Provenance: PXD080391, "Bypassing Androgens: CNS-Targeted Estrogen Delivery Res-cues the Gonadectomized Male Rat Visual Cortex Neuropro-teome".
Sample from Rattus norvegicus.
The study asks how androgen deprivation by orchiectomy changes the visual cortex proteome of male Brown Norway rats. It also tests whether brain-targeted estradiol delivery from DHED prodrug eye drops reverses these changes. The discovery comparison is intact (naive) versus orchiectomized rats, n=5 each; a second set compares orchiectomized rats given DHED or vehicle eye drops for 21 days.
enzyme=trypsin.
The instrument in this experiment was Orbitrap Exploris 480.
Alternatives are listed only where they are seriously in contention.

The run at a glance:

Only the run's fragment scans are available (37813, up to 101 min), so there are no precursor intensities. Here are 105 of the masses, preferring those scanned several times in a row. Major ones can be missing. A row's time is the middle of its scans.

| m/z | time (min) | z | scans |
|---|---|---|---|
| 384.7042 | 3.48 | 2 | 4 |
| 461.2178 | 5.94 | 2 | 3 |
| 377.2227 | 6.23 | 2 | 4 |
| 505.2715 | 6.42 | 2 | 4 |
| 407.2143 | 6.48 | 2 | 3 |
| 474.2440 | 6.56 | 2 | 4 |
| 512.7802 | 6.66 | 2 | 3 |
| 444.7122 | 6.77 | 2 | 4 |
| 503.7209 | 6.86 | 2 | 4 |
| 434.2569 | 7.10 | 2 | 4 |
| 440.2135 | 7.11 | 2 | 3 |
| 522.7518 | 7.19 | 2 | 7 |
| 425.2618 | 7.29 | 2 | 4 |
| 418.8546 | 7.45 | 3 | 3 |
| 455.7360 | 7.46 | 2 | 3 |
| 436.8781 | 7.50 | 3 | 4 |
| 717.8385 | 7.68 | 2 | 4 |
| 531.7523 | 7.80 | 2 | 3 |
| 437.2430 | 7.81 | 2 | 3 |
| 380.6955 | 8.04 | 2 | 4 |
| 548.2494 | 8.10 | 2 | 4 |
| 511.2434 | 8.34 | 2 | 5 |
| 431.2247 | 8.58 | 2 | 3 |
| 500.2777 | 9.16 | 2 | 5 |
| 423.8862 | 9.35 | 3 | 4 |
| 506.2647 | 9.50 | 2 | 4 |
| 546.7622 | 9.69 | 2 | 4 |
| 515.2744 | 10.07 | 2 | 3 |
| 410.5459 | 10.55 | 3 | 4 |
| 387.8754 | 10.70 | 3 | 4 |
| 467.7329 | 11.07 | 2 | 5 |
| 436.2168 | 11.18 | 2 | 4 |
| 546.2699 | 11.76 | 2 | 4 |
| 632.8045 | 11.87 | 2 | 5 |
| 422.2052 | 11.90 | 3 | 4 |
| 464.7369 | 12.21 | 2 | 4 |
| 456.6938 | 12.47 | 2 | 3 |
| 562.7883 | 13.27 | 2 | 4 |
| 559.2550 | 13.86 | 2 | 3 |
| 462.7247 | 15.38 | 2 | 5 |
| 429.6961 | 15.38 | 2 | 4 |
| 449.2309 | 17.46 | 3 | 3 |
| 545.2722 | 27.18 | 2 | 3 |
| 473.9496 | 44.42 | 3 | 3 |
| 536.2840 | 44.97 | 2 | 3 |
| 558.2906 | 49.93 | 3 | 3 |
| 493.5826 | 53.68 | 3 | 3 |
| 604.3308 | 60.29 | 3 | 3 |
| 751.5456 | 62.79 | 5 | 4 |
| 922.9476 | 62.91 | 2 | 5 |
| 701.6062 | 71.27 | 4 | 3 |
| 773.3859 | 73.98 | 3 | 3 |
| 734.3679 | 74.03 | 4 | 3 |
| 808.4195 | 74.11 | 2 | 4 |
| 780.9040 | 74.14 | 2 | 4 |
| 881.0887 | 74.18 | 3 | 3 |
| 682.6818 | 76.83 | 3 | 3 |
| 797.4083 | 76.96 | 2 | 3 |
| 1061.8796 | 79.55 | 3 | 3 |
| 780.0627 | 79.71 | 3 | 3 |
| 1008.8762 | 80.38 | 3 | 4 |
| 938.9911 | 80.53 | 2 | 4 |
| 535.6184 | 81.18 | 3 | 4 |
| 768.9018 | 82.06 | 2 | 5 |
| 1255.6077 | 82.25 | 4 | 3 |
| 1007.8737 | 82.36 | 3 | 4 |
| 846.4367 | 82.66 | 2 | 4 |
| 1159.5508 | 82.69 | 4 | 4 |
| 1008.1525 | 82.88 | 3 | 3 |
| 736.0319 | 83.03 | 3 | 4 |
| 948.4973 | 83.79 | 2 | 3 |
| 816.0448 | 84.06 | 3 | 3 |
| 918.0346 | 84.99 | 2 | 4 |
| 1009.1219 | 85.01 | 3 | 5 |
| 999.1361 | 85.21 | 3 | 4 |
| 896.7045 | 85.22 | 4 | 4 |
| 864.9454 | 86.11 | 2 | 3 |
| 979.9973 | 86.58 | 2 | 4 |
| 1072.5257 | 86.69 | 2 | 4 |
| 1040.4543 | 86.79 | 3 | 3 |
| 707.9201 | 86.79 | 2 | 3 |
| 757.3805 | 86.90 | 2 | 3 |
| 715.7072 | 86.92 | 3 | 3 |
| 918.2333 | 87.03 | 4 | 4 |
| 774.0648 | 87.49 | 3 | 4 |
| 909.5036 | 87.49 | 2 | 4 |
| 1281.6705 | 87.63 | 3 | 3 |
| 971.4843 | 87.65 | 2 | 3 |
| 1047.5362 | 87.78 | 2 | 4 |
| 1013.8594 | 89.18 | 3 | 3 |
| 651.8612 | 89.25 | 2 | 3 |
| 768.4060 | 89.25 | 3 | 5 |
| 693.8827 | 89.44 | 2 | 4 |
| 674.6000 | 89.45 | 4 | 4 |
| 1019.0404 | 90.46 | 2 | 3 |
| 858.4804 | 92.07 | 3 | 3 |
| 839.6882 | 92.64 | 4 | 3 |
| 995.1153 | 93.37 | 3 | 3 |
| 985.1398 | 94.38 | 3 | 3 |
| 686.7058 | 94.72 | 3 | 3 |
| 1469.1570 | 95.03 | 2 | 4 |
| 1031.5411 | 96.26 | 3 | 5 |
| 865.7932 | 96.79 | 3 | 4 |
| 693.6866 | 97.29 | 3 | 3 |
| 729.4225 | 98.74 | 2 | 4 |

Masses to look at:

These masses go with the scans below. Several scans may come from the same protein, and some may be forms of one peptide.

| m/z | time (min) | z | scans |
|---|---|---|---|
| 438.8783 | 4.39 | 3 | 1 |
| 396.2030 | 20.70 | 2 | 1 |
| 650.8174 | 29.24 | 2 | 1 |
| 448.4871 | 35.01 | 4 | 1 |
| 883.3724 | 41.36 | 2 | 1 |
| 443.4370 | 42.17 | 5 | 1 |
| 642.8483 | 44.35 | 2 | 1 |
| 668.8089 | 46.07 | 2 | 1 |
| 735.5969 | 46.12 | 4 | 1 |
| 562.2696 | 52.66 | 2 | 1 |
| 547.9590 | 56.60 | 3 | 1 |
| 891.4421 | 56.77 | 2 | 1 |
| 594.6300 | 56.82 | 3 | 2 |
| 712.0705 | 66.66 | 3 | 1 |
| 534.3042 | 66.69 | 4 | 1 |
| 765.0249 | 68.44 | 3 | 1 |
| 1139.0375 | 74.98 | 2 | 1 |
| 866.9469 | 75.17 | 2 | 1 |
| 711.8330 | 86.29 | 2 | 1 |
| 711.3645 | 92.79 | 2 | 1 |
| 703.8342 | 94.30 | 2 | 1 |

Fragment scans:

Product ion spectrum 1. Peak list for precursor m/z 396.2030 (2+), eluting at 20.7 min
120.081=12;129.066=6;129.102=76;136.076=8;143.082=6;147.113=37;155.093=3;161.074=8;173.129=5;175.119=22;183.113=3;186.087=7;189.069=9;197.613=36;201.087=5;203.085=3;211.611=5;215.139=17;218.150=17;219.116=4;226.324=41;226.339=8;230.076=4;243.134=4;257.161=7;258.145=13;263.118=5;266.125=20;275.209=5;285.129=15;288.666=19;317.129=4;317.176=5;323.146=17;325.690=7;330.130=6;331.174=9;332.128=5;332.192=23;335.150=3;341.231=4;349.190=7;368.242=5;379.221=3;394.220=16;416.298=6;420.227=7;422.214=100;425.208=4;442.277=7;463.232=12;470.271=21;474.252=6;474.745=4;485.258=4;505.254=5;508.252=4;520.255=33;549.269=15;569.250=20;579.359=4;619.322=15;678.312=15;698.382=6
Peak annotations:
y1	147.11
y2	218.15
y3	349.19
y4	420.23
y5	549.27
y6	678.31
b2	243.13
y1-H2O	129.10
b4-H2O	425.21
a2	215.14
Putative peptide: LEEAMAK, 90%
Source protein: a variant or close relative of Glutathione S-transferase omega-1 (Gsto1, Q9Z339)

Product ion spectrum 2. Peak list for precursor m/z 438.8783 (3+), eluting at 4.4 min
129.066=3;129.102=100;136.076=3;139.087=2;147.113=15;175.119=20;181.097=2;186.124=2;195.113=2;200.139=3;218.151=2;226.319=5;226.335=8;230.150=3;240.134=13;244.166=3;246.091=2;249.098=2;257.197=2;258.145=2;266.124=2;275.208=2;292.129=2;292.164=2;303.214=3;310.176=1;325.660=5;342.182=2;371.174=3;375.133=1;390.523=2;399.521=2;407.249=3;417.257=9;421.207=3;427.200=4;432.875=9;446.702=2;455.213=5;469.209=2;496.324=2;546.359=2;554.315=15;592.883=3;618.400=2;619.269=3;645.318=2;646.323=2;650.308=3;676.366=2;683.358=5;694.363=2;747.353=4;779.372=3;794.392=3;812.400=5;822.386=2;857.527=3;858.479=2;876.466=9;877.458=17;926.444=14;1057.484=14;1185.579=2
Peak annotations:
y1	175.12
y2	303.21
y3	417.26
y4	554.32
y5	683.36
y5^2	342.18
y6	812.40
y7	926.44
y8	1057.48
y9	1185.58
b2	258.15
y6-H2O	794.39
y7-NH3^2	455.21
b2-H2O	240.13
b3-H2O	371.17
a2	230.15
precursor-H2O^3	432.88
MNE internal	375.13
Putative peptide: EKMNEEHNKR, 99%
Source protein: PTPRF interacting protein alpha 2 (Ppfia2, A0A8I6AM56)

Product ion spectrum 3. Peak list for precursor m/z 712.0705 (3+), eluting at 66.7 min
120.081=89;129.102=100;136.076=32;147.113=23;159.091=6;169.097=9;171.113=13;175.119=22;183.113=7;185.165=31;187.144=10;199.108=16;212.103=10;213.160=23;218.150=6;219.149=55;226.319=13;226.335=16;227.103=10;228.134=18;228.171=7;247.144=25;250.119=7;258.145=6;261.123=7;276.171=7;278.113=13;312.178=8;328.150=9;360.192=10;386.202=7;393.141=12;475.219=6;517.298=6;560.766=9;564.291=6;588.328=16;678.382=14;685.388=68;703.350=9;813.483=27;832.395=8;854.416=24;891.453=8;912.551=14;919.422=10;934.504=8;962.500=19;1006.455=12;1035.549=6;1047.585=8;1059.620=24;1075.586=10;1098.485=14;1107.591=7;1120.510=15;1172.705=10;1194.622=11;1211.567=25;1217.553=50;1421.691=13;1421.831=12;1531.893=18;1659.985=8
Peak annotations:
y1	147.11
y4	517.30
y6	685.39
y7	813.48
y8	912.55
y9	1059.62
y10	1172.71
y13	1531.89
y14	1659.99
y17^3	678.38
b2	199.11
b3	328.15
b4	475.22
b8	962.50
b9	1075.59
y1-H2O	129.10
y2-H2O	258.15
y3-H2O	386.20
a2	171.11
a8	934.50
a9	1047.59
PYV internal	360.19
imm F	120.08
imm Y	136.08
Putative peptide: TPEFKPYVIFVKPAIQEK, 99%
Source protein: MAGUK p55 subfamily member 3 (Mpp3, O88954)

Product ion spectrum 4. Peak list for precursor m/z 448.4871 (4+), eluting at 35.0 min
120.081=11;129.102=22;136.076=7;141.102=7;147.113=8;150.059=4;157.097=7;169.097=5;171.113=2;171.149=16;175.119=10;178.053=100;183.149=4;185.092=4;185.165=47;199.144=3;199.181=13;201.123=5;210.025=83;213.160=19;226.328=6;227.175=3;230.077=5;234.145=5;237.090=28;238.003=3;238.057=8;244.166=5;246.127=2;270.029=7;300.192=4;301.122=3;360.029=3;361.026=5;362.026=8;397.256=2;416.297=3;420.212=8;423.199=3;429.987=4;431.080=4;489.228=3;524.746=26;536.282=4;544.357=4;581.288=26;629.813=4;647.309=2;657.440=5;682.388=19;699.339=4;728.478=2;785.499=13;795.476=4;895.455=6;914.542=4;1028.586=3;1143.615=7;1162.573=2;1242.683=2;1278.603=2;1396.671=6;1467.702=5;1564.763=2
Peak annotations:
y1	147.11
y2	234.15
y11	1396.67
y12	1467.70
y13	1564.76
b2	227.18
y1-H2O	129.10
y10-NH3	1278.60
a2	199.18
imm F	120.08
Putative peptide: IIPATQEEDRFKESK, 90%
Source protein: MAGUK p55 subfamily member 3 (Mpp3, O88954)
Probably mixed in: VVDNEGALQLKR (3+, m/z 447.92): y1 175.12, b2 199.14, y3 416.30, y4 544.36, y5 657.44, y6 728.48, y7 785.50, y8 914.54, y9 1028.59, y10 1143.62, y11 1242.68

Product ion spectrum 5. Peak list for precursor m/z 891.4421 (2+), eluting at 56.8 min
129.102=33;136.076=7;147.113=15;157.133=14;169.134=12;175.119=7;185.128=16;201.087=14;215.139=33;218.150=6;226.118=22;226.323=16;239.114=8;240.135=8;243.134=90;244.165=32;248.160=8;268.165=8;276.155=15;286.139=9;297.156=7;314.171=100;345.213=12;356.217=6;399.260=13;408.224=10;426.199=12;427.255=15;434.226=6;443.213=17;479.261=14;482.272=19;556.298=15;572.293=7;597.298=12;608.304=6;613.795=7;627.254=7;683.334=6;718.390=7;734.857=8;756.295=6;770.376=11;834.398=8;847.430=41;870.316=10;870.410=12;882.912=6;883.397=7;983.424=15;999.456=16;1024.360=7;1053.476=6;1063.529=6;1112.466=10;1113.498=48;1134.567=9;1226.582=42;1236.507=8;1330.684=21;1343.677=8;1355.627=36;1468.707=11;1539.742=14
Peak annotations:
y1	147.11
y2	244.17
y3	345.21
y4	482.27
y5	597.30
y7	870.41
y8	999.46
y9	1113.50
y10	1226.58
y10^2	613.80
y11	1355.63
y12	1468.71
y12^2	734.86
y13	1539.74
y13^2	770.38
b2	243.13
b3	314.17
b4	427.26
b5	556.30
y1-H2O	129.10
a2	215.14
a4	399.26
AL-CO internal	157.13
AL internal	185.13
EA internal	201.09
HT internal	239.11
LEL internal	356.22
EALE internal	443.21
Putative peptide: LEALELNEC[+57.0215]IDHTPK, 99%
Source protein: Glutathione S-transferase omega-1 (Gsto1, Q9Z339)
Probably mixed in: APAPAAPAAEPQAEAPVASSEQSVAVKE (3+, m/z 891.78): b3 240.14, y2 276.16, b5 408.22, b6 479.26, b9 718.39, b10 847.43, y10 1063.53, y11 1134.57, y13 1330.68

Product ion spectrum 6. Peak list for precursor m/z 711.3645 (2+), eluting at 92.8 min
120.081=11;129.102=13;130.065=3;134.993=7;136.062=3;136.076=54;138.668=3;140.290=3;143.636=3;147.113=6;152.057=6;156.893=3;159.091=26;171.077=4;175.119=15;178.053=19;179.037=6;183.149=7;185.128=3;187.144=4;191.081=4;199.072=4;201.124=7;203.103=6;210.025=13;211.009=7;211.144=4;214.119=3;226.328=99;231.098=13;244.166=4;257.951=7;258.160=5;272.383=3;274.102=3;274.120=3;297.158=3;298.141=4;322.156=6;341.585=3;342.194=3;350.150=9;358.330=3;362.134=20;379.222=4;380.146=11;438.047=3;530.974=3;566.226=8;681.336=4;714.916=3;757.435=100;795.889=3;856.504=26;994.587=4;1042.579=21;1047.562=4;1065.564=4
Peak annotations:
y1	175.12
y6	757.44
y6^2	379.22
y7	856.50
y8	1042.58
b3	380.15
b4	566.23
b2-H2O	199.07
b3-H2O	362.13
PI-CO internal	183.15
IS internal	201.12
PI internal	211.14
SW internal	274.12
YW-CO internal	322.16
YW internal	350.15
imm Y	136.08
imm W	159.09
Putative peptide: DTYWVPISWVR, 90%
Source protein: MAGUK p55 subfamily member 3 (Mpp3, O88954)

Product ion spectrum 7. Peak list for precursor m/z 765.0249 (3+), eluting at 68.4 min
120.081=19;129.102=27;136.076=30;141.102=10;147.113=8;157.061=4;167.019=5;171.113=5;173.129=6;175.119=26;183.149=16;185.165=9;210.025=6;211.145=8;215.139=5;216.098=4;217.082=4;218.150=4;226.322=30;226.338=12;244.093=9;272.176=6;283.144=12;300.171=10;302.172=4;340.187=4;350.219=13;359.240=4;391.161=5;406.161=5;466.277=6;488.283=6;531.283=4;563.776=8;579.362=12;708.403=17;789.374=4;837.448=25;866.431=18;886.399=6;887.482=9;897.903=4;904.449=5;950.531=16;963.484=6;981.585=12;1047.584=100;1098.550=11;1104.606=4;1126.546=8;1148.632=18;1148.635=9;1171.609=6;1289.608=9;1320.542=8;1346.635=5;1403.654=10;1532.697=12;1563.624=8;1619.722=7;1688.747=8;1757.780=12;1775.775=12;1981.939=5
Peak annotations:
y1	147.11
y2	218.15
y8	904.45
y11	1171.61
b2	300.17
y1-H2O	129.10
a2	272.18
imm F	120.08
Putative peptide: LWMATM[+15.9949]QEDPVASSHFIDAK, 55%; else LWM[+15.9949]ATMQEDPVASSHFIDAK, 35%
Source protein: Glutathione S-transferase omega-1 (Gsto1, Q9Z339)

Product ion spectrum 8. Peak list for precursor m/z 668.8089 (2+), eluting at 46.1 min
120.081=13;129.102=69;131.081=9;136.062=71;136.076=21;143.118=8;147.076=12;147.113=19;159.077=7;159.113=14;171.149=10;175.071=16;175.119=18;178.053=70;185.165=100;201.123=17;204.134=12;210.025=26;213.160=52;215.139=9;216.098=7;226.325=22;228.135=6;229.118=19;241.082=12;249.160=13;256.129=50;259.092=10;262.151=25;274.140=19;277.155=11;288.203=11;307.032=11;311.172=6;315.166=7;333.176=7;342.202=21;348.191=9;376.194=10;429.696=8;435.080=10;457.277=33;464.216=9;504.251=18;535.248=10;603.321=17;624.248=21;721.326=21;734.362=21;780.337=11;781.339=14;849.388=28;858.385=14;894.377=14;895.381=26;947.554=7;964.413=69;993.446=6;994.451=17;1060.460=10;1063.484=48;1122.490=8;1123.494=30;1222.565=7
Peak annotations:
y1	175.12
y3	376.19
y4	504.25
y5	603.32
y6	734.36
y7	849.39
y8	964.41
y9	1063.48
b2	175.07
b3	274.14
b3-H2O	256.13
a2	147.08
VQS internal	315.17
Putative peptide: SSVVDDMVQSNR, 99%
Source protein: Inositol-3-phosphate synthase 1 (Isyna1, Q6AYK3)
Probably mixed in: IVEVNGVC[+57.0215]MEGK (2+, m/z 667.83): y1 147.11, y2 204.13, b2 213.16, y3 333.18, b3 342.20, y4 464.22, y5 624.25, y7 780.34, y8 894.38, y9 993.45, y10 1122.49

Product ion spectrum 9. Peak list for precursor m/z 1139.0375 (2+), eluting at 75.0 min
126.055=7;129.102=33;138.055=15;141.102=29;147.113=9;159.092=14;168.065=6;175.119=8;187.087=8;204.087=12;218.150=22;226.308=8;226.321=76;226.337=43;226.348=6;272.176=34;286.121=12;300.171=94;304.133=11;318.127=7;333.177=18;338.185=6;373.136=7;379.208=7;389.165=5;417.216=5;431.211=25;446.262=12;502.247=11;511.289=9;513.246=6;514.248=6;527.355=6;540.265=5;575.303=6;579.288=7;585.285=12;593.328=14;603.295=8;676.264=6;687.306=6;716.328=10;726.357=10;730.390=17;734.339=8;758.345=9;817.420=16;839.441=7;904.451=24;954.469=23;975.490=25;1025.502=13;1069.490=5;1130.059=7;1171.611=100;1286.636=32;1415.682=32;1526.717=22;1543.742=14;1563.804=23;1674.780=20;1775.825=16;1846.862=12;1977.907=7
Peak annotations:
y1	147.11
y2	218.15
y3	333.18
y4	446.26
y5	593.33
y6	730.39
y7	817.42
y8	904.45
y9	975.49
y11	1171.61
y12	1286.64
y13	1415.68
y14	1543.74
y15	1674.78
y16	1775.83
y17	1846.86
y18	1977.91
b2	300.17
b3	431.21
b4	502.25
b5	603.30
b6	734.34
y1-H2O	129.10
y14-NH3	1526.72
b5-H2O	585.29
b6-H2O	716.33
a2	272.18
a5	575.30
MAT-H2O internal	286.12
MAT internal	304.13
WM internal	318.13
QED internal	373.14
WMA internal	389.17
HFID internal	513.25
PVASSH internal	579.29
imm W	159.09
Putative peptide: LWMATMQEDPVASSHFIDAK, 99%
Source protein: Glutathione S-transferase omega-1 (Gsto1, Q9Z339)

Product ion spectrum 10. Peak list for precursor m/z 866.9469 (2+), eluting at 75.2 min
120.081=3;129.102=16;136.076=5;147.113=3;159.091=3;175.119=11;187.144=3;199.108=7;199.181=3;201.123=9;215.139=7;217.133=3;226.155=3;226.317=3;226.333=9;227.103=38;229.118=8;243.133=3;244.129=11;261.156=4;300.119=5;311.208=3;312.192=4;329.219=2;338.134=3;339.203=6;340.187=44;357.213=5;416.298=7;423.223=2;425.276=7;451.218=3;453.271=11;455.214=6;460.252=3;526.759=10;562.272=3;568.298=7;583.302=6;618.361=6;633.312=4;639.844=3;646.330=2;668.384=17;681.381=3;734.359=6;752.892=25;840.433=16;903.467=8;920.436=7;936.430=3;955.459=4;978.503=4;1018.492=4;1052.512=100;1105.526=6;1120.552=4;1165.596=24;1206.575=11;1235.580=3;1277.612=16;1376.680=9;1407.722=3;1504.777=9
Peak annotations:
y1	175.12
y4	460.25
y5	646.33
y8	903.47
y9	1018.49
y10	1105.53
y11	1206.58
y12	1277.61
y13	1376.68
b3	244.13
b4	357.21
b4-H2O	339.20
a4	329.22
imm W	159.09
Putative peptide: AATIVATSDGSLWGLDR, 99%
Source protein: cAMP-dependent protein kinase type II-alpha regulatory subunit (Prkar2a, P12368)
Probably mixed in: LEPSDLSEDSEYDSLWTAHSYR (3+, m/z 867.38): b2 243.13, b3 340.19, y4 562.27, y5 633.31, y6 734.36, y7 920.44, y9 1120.55, y10 1235.58

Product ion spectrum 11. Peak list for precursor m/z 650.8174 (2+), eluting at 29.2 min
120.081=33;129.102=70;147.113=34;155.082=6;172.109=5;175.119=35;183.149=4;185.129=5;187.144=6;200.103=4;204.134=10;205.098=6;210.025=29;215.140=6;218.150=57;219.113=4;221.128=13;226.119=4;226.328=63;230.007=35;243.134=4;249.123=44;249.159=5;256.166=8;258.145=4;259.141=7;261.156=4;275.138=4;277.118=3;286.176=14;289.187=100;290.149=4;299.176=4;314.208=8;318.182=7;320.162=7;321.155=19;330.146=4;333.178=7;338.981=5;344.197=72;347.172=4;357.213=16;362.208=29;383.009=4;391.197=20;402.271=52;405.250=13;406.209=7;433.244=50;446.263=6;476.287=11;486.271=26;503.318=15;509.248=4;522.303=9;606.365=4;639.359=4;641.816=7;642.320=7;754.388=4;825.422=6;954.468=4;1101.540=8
Peak annotations:
y1	147.11
y2	261.16
y5	639.36
y6	754.39
y7	825.42
y8	954.47
y9	1101.54
b2	200.10
b3	347.17
y1-H2O	129.10
y4-NH3	509.25
b3-NH3	330.15
a2	172.11
precursor-H2O^2	641.82
imm F	120.08
precursor-H2O^2 iso1	642.32
Putative peptide: QAFEADIQHNK, 90%
Source protein: MAGUK p55 subfamily member 3 (Mpp3, O88954)

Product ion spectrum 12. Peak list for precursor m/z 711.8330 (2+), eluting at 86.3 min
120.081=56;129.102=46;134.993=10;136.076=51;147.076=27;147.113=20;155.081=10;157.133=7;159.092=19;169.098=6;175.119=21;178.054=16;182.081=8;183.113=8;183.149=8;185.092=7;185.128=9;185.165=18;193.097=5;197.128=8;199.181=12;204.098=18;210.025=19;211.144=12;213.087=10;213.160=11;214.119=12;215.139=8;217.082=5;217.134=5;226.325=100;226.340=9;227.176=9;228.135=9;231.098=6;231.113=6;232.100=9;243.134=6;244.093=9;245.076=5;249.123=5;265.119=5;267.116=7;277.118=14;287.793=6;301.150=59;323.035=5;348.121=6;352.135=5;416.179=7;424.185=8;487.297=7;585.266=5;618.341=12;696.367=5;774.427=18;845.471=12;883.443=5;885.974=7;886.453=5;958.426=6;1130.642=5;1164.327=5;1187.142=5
Peak annotations:
y1	147.08
y2	204.10
y3	301.15
y4	416.18
b3	352.14
b2-CH4SO	231.11
a2	267.12
imm F	120.08
Putative peptide: M[+15.9949]FGSNLDLLDPGQ, 90%
Source protein: cAMP-dependent protein kinase type II-alpha regulatory subunit (Prkar2a, P12368)

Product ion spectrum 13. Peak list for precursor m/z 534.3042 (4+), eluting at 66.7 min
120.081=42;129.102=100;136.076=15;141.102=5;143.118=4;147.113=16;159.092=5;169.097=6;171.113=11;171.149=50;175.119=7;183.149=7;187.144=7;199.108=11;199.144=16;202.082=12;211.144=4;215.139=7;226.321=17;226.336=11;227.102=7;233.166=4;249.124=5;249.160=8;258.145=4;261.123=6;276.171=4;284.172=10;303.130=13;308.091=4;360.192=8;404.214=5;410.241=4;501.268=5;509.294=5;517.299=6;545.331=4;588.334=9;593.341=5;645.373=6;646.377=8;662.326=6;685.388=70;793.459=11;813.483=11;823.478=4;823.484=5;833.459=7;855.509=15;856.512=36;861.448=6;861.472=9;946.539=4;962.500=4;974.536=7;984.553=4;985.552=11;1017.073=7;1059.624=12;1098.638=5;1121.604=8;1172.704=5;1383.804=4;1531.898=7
The same neutral mass as scan 3, at another charge and at about the same time. Recurring here: that scan's b8, y1, y4, y6, y7, y9, y10 and y13.
Peak annotations:
y1	147.11
y3	404.21
y4	517.30
y5	588.33
y6	685.39
y7	813.48
y9	1059.62
y10	1172.70
y13	1531.90
y17^2	1017.07
b2	199.11
b8	962.50
y1-H2O	129.10
y2-H2O	258.15
b17-H2O^2	985.55
a2	171.11
PYV internal	360.19
PAIQ internal	410.24
imm F	120.08
imm Y	136.08
Putative peptide: TPEFKPYVIFVKPAIQEK, 99%
Source protein: MAGUK p55 subfamily member 3 (Mpp3, O88954)
Probably mixed in: VVSNTIEPLTLFHK (3+, m/z 533.30): b2 199.14, y2 284.17, b5 501.27, y5 645.37, y7 855.51, y8 984.55

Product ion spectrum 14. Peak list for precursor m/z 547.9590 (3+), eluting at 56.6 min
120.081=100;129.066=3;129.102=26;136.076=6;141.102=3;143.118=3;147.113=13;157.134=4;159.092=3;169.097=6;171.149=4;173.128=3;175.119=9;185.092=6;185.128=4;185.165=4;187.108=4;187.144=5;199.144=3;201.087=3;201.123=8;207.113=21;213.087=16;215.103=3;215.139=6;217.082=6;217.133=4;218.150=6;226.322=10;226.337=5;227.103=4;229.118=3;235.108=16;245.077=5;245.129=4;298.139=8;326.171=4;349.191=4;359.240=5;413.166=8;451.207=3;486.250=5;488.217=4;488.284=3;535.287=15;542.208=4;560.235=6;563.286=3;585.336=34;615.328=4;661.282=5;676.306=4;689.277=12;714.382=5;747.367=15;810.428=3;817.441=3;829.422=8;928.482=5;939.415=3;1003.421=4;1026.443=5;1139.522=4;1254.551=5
Peak annotations:
y1	175.12
y3	359.24
y4	488.28
y5	585.34
y6	714.38
b5	615.33
b7	829.42
b6-NH3^2	349.19
Putative peptide: NKVC[+57.0215]LVDVEPEALR, 99%
Source protein: MAGUK p55 subfamily member 3 (Mpp3, O88954)

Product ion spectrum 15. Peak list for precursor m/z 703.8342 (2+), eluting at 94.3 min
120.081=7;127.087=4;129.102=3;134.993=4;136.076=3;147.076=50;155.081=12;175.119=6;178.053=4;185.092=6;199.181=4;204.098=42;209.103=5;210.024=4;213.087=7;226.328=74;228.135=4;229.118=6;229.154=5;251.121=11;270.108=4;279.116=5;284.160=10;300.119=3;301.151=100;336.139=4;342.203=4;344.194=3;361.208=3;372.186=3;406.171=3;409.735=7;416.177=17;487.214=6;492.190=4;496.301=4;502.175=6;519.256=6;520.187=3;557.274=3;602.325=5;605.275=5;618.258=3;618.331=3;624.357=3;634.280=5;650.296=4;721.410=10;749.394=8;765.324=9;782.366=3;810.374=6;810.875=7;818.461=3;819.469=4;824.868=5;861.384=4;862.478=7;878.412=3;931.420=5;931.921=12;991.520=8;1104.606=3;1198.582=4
Against scan 12, this peptide measures about 16.00 Da lighter. Recurring here: that scan's y1, y2, y3 and y4. Moved by the same mass: that scan's b3 to 336.14.
Peak annotations:
y1	147.08
y2	204.10
y3	301.15
y4	416.18
b2	279.12
b3	336.14
b6	650.30
b7	765.32
b8	878.41
b5-NH3	520.19
b8-NH3	861.38
a2	251.12
PG-CO internal	127.09
PG internal	155.08
DP-CO internal	185.09
DP internal	213.09
NL internal	228.14
LD internal	229.12
DPG internal	270.11
LDL internal	342.20
GSNL internal	372.19
FGSN internal	406.17
imm F	120.08
Putative peptide: MFGSNLDLLDPGQ, 99%
Source protein: cAMP-dependent protein kinase type II-alpha regulatory subunit (Prkar2a, P12368)

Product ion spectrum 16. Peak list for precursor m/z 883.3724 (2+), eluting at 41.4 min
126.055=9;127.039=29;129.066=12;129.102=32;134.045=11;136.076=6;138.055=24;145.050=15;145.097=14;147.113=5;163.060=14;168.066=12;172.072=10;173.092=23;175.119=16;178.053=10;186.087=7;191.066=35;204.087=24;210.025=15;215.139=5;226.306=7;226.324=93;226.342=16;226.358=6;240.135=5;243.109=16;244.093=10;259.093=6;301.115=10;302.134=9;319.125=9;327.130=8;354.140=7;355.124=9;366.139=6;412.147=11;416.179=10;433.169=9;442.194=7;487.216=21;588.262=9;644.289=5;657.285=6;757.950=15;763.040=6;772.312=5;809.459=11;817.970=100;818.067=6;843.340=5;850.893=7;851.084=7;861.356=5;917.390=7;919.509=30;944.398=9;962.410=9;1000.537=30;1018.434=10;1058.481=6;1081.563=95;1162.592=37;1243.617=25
Peak annotations:
y1	134.05
y2	191.07
y4	319.13
y5	433.17
b2	173.09
b3	302.13
b4	416.18
b5	487.22
b6	588.26
b9	861.36
b10	962.41
y3-H2O	244.09
y4-H2O	301.12
b7-H2O	657.29
b9-H2O	843.34
b10-H2O	944.40
a2	145.10
GAG internal	186.09
NGA internal	243.11
Putative peptide: TAENATSGETLEENGAGD, 99%
Source protein: Proliferation-associated protein 2G4 (Pa2g4, Q6AYD3)

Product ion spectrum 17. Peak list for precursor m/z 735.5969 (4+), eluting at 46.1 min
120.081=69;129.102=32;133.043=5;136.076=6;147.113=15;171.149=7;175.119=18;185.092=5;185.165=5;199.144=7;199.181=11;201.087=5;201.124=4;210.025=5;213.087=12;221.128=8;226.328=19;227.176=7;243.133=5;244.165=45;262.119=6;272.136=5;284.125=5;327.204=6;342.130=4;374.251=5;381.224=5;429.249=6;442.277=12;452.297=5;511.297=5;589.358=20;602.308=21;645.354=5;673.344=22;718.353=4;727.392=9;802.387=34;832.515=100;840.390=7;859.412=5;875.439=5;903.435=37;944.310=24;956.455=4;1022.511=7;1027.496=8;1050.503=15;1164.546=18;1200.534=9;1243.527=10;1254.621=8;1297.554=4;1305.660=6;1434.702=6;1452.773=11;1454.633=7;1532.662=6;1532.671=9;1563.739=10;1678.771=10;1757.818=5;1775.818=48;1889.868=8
Peak annotations:
y1	147.11
y2	244.17
y3	381.22
y7	832.52
y11	1305.66
y12	1434.70
y13	1563.74
y14	1678.77
y15	1775.82
y16	1889.87
b4	442.28
b5	602.31
b6	673.34
b7	802.39
b8	903.44
b9	1050.50
b10	1164.55
y1-H2O	129.10
y15-H2O	1757.82
b2-NH3^2	120.08
a6	645.35
a8	875.44
a9	1022.51
VV-CO internal	171.15
PD-CO internal	185.09
VV internal	199.14
AE internal	201.09
PD internal	213.09
FN internal	262.12
PDE internal	342.13
PRVV internal	452.30
PRVVH internal	589.36
imm C(cam)	133.04
Putative peptide: RVSVC[+57.0215]AETFNPDEEEDNDPRVVHPK, 99%
Source protein: cAMP-dependent protein kinase type II-alpha regulatory subunit (Prkar2a, P12368)

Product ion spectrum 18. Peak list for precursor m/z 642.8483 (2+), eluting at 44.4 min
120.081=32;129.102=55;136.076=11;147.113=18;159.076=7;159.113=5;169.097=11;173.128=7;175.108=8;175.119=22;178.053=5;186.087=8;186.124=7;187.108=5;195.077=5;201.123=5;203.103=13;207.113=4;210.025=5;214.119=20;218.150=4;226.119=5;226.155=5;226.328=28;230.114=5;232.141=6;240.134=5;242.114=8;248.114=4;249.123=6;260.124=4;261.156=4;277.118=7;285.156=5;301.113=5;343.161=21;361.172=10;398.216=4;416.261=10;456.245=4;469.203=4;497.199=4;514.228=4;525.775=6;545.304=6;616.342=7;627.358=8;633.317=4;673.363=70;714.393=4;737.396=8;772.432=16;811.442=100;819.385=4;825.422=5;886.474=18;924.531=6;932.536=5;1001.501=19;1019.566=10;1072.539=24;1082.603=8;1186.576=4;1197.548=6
Peak annotations:
y1	175.12
y5	627.36
y6	714.39
y7	811.44
y8	924.53
y10	1082.60
b2	203.10
b3	260.12
b4	361.17
b3-H2O	242.11
b4-H2O	343.16
b5-H2O	456.25
a2	175.11
Putative peptide: TTGTIPSPQNLR, 99%
Source protein: MAGUK p55 subfamily member 3 (Mpp3, O88954)
Probably mixed in: VNADNVGAEALGR (2+, m/z 643.33): b2 214.12, y2 232.14, b3 285.16, y4 416.26, b5 514.23, y5 545.30, y6 616.34, y7 673.36, y8 772.43, y9 886.47, y10 1001.50, y11 1072.54, y12 1186.58

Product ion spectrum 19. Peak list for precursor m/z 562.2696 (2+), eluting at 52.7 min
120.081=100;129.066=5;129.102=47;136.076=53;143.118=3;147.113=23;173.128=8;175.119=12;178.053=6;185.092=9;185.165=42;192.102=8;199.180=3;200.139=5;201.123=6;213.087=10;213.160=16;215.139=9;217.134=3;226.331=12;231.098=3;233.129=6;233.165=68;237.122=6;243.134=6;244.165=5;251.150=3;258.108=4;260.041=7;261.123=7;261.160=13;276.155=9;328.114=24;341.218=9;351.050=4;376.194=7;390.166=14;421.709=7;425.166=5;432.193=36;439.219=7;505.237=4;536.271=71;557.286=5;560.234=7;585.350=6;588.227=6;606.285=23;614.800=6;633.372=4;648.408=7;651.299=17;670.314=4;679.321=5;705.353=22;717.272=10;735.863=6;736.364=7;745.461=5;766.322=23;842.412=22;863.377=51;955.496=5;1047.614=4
Peak annotations:
y1	147.11
y2	276.16
y3	439.22
y4	536.27
y5	651.30
y6	766.32
y7	863.38
y7^2	432.19
b2	261.16
y1-H2O	129.10
a2	233.17
PD-CO internal	185.09
PD internal	213.09
PY-CO internal	233.13
PY internal	261.12
PDD internal	328.11
PYE internal	390.17
PDDP internal	425.17
PDDPY internal	588.23
PDDPYE internal	717.27
imm F	120.08
imm Y	136.08
Putative peptide: LFPDDPYEK, 99%
Source protein: Glutathione S-transferase omega-1 (Gsto1, Q9Z339)

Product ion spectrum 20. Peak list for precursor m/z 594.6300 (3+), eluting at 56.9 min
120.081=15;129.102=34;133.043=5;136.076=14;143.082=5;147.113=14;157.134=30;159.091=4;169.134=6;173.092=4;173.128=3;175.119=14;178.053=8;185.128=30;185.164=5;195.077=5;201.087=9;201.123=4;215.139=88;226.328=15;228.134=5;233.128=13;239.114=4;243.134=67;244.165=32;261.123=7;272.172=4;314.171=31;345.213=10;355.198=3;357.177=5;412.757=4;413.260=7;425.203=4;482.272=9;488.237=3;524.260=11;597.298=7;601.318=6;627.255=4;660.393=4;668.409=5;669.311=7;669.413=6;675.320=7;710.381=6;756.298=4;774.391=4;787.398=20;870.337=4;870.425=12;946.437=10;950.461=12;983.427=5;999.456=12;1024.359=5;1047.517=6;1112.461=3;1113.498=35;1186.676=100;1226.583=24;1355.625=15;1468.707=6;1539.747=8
The same neutral mass as scan 5, in a different charge state and at about the same time. The peaks in common include scan 5's y4, y5, y8, y9, y10, y11, y12 and y13.
Peak annotations:
y1	147.11
y2	244.17
y3	345.21
y4	482.27
y5	597.30
y6	710.38
y8	999.46
y9	1113.50
y10	1226.58
y11	1355.63
y12	1468.71
y13	1539.75
b2	243.13
b3	314.17
y1-H2O	129.10
y4-NH3^2	233.13
y11-H2O^2	669.31
a2	215.14
AL-CO internal	157.13
EA-CO internal	173.09
AL internal	185.13
EA internal	201.09
LN internal	228.13
HT internal	239.11
ELN internal	357.18
imm C(cam)	133.04
Putative peptide: LEALELNEC[+57.0215]IDHTPK, 99%
Source protein: Glutathione S-transferase omega-1 (Gsto1, Q9Z339)

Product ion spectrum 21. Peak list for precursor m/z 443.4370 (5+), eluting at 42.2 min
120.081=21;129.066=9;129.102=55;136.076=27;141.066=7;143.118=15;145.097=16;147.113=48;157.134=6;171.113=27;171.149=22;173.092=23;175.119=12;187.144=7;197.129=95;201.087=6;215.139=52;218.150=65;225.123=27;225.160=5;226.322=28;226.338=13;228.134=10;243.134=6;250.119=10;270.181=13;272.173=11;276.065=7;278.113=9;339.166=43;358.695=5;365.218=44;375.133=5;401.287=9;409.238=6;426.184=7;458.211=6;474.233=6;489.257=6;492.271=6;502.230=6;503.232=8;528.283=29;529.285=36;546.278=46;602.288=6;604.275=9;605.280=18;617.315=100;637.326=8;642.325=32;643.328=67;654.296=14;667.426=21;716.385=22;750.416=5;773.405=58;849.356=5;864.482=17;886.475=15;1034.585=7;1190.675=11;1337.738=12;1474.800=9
Peak annotations:
y1	175.12
y2	272.17
y7	864.48
y9	1034.59
y11	1190.68
y12	1337.74
y13	1474.80
y13^3	492.27
b3	270.18
a2	171.15
imm F	120.08
Putative peptide: VVAEDPQHFGVAVPHTTRPR, 90%
Source protein: MAGUK p55 subfamily member 3 (Mpp3, O88954)

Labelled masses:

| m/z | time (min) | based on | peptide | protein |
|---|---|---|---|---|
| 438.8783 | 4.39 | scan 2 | EKMNEEHNKR | Ppfia2 |
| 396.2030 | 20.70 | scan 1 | LEEAMAK | a variant or close relative of Gsto1 |
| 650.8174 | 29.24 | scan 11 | QAFEADIQHNK | Mpp3 |
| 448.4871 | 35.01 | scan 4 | IIPATQEEDRFKESK | Mpp3 |
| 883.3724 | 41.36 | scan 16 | TAENATSGETLEENGAGD | Pa2g4 |
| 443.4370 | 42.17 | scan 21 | VVAEDPQHFGVAVPHTTRPR | Mpp3 |
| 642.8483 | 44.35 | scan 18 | TTGTIPSPQNLR | Mpp3 |
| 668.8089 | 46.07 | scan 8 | SSVVDDMVQSNR | Isyna1 |
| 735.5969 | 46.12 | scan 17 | RVSVC[+57.0215]AETFNPDEEEDNDPRVVHPK | Prkar2a |
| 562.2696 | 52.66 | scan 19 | LFPDDPYEK | Gsto1 |
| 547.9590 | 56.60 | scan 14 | NKVC[+57.0215]LVDVEPEALR | Mpp3 |
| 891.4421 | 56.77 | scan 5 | LEALELNEC[+57.0215]IDHTPK | Gsto1 |
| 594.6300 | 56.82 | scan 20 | LEALELNEC[+57.0215]IDHTPK | Gsto1 |
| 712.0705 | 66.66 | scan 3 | TPEFKPYVIFVKPAIQEK | Mpp3 |
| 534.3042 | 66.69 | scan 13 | TPEFKPYVIFVKPAIQEK | Mpp3 |
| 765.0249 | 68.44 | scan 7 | LWMATM[+15.9949]QEDPVASSHFIDAK (site uncertain) | Gsto1 |
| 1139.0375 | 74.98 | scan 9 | LWMATMQEDPVASSHFIDAK | Gsto1 |
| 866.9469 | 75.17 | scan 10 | AATIVATSDGSLWGLDR | Prkar2a |
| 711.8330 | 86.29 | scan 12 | M[+15.9949]FGSNLDLLDPGQ | Prkar2a |
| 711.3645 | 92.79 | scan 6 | DTYWVPISWVR | Mpp3 |
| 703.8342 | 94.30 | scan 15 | MFGSNLDLLDPGQ | Prkar2a |

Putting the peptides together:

- Scans 1, 5, 7, 9, 19 and 20: 4 peptides of Glutathione S-transferase omega-1 (Gsto1, Q9Z339) or of its close relatives.
- Scans 3, 4, 6, 11, 13, 14, 18 and 21: 7 peptides of MAGUK p55 subfamily member 3 (Mpp3, O88954). These scans cover residues 214-228, 301-312, 405-424, 440-450, 476-489, 493-510 and 575-585 of its 585 residues.
- Scans 10, 12, 15 and 17: 3 peptides of cAMP-dependent protein kinase type II-alpha regulatory subunit (Prkar2a, P12368). These scans cover residues 95-119, 215-231 and 389-401 of its 401 residues.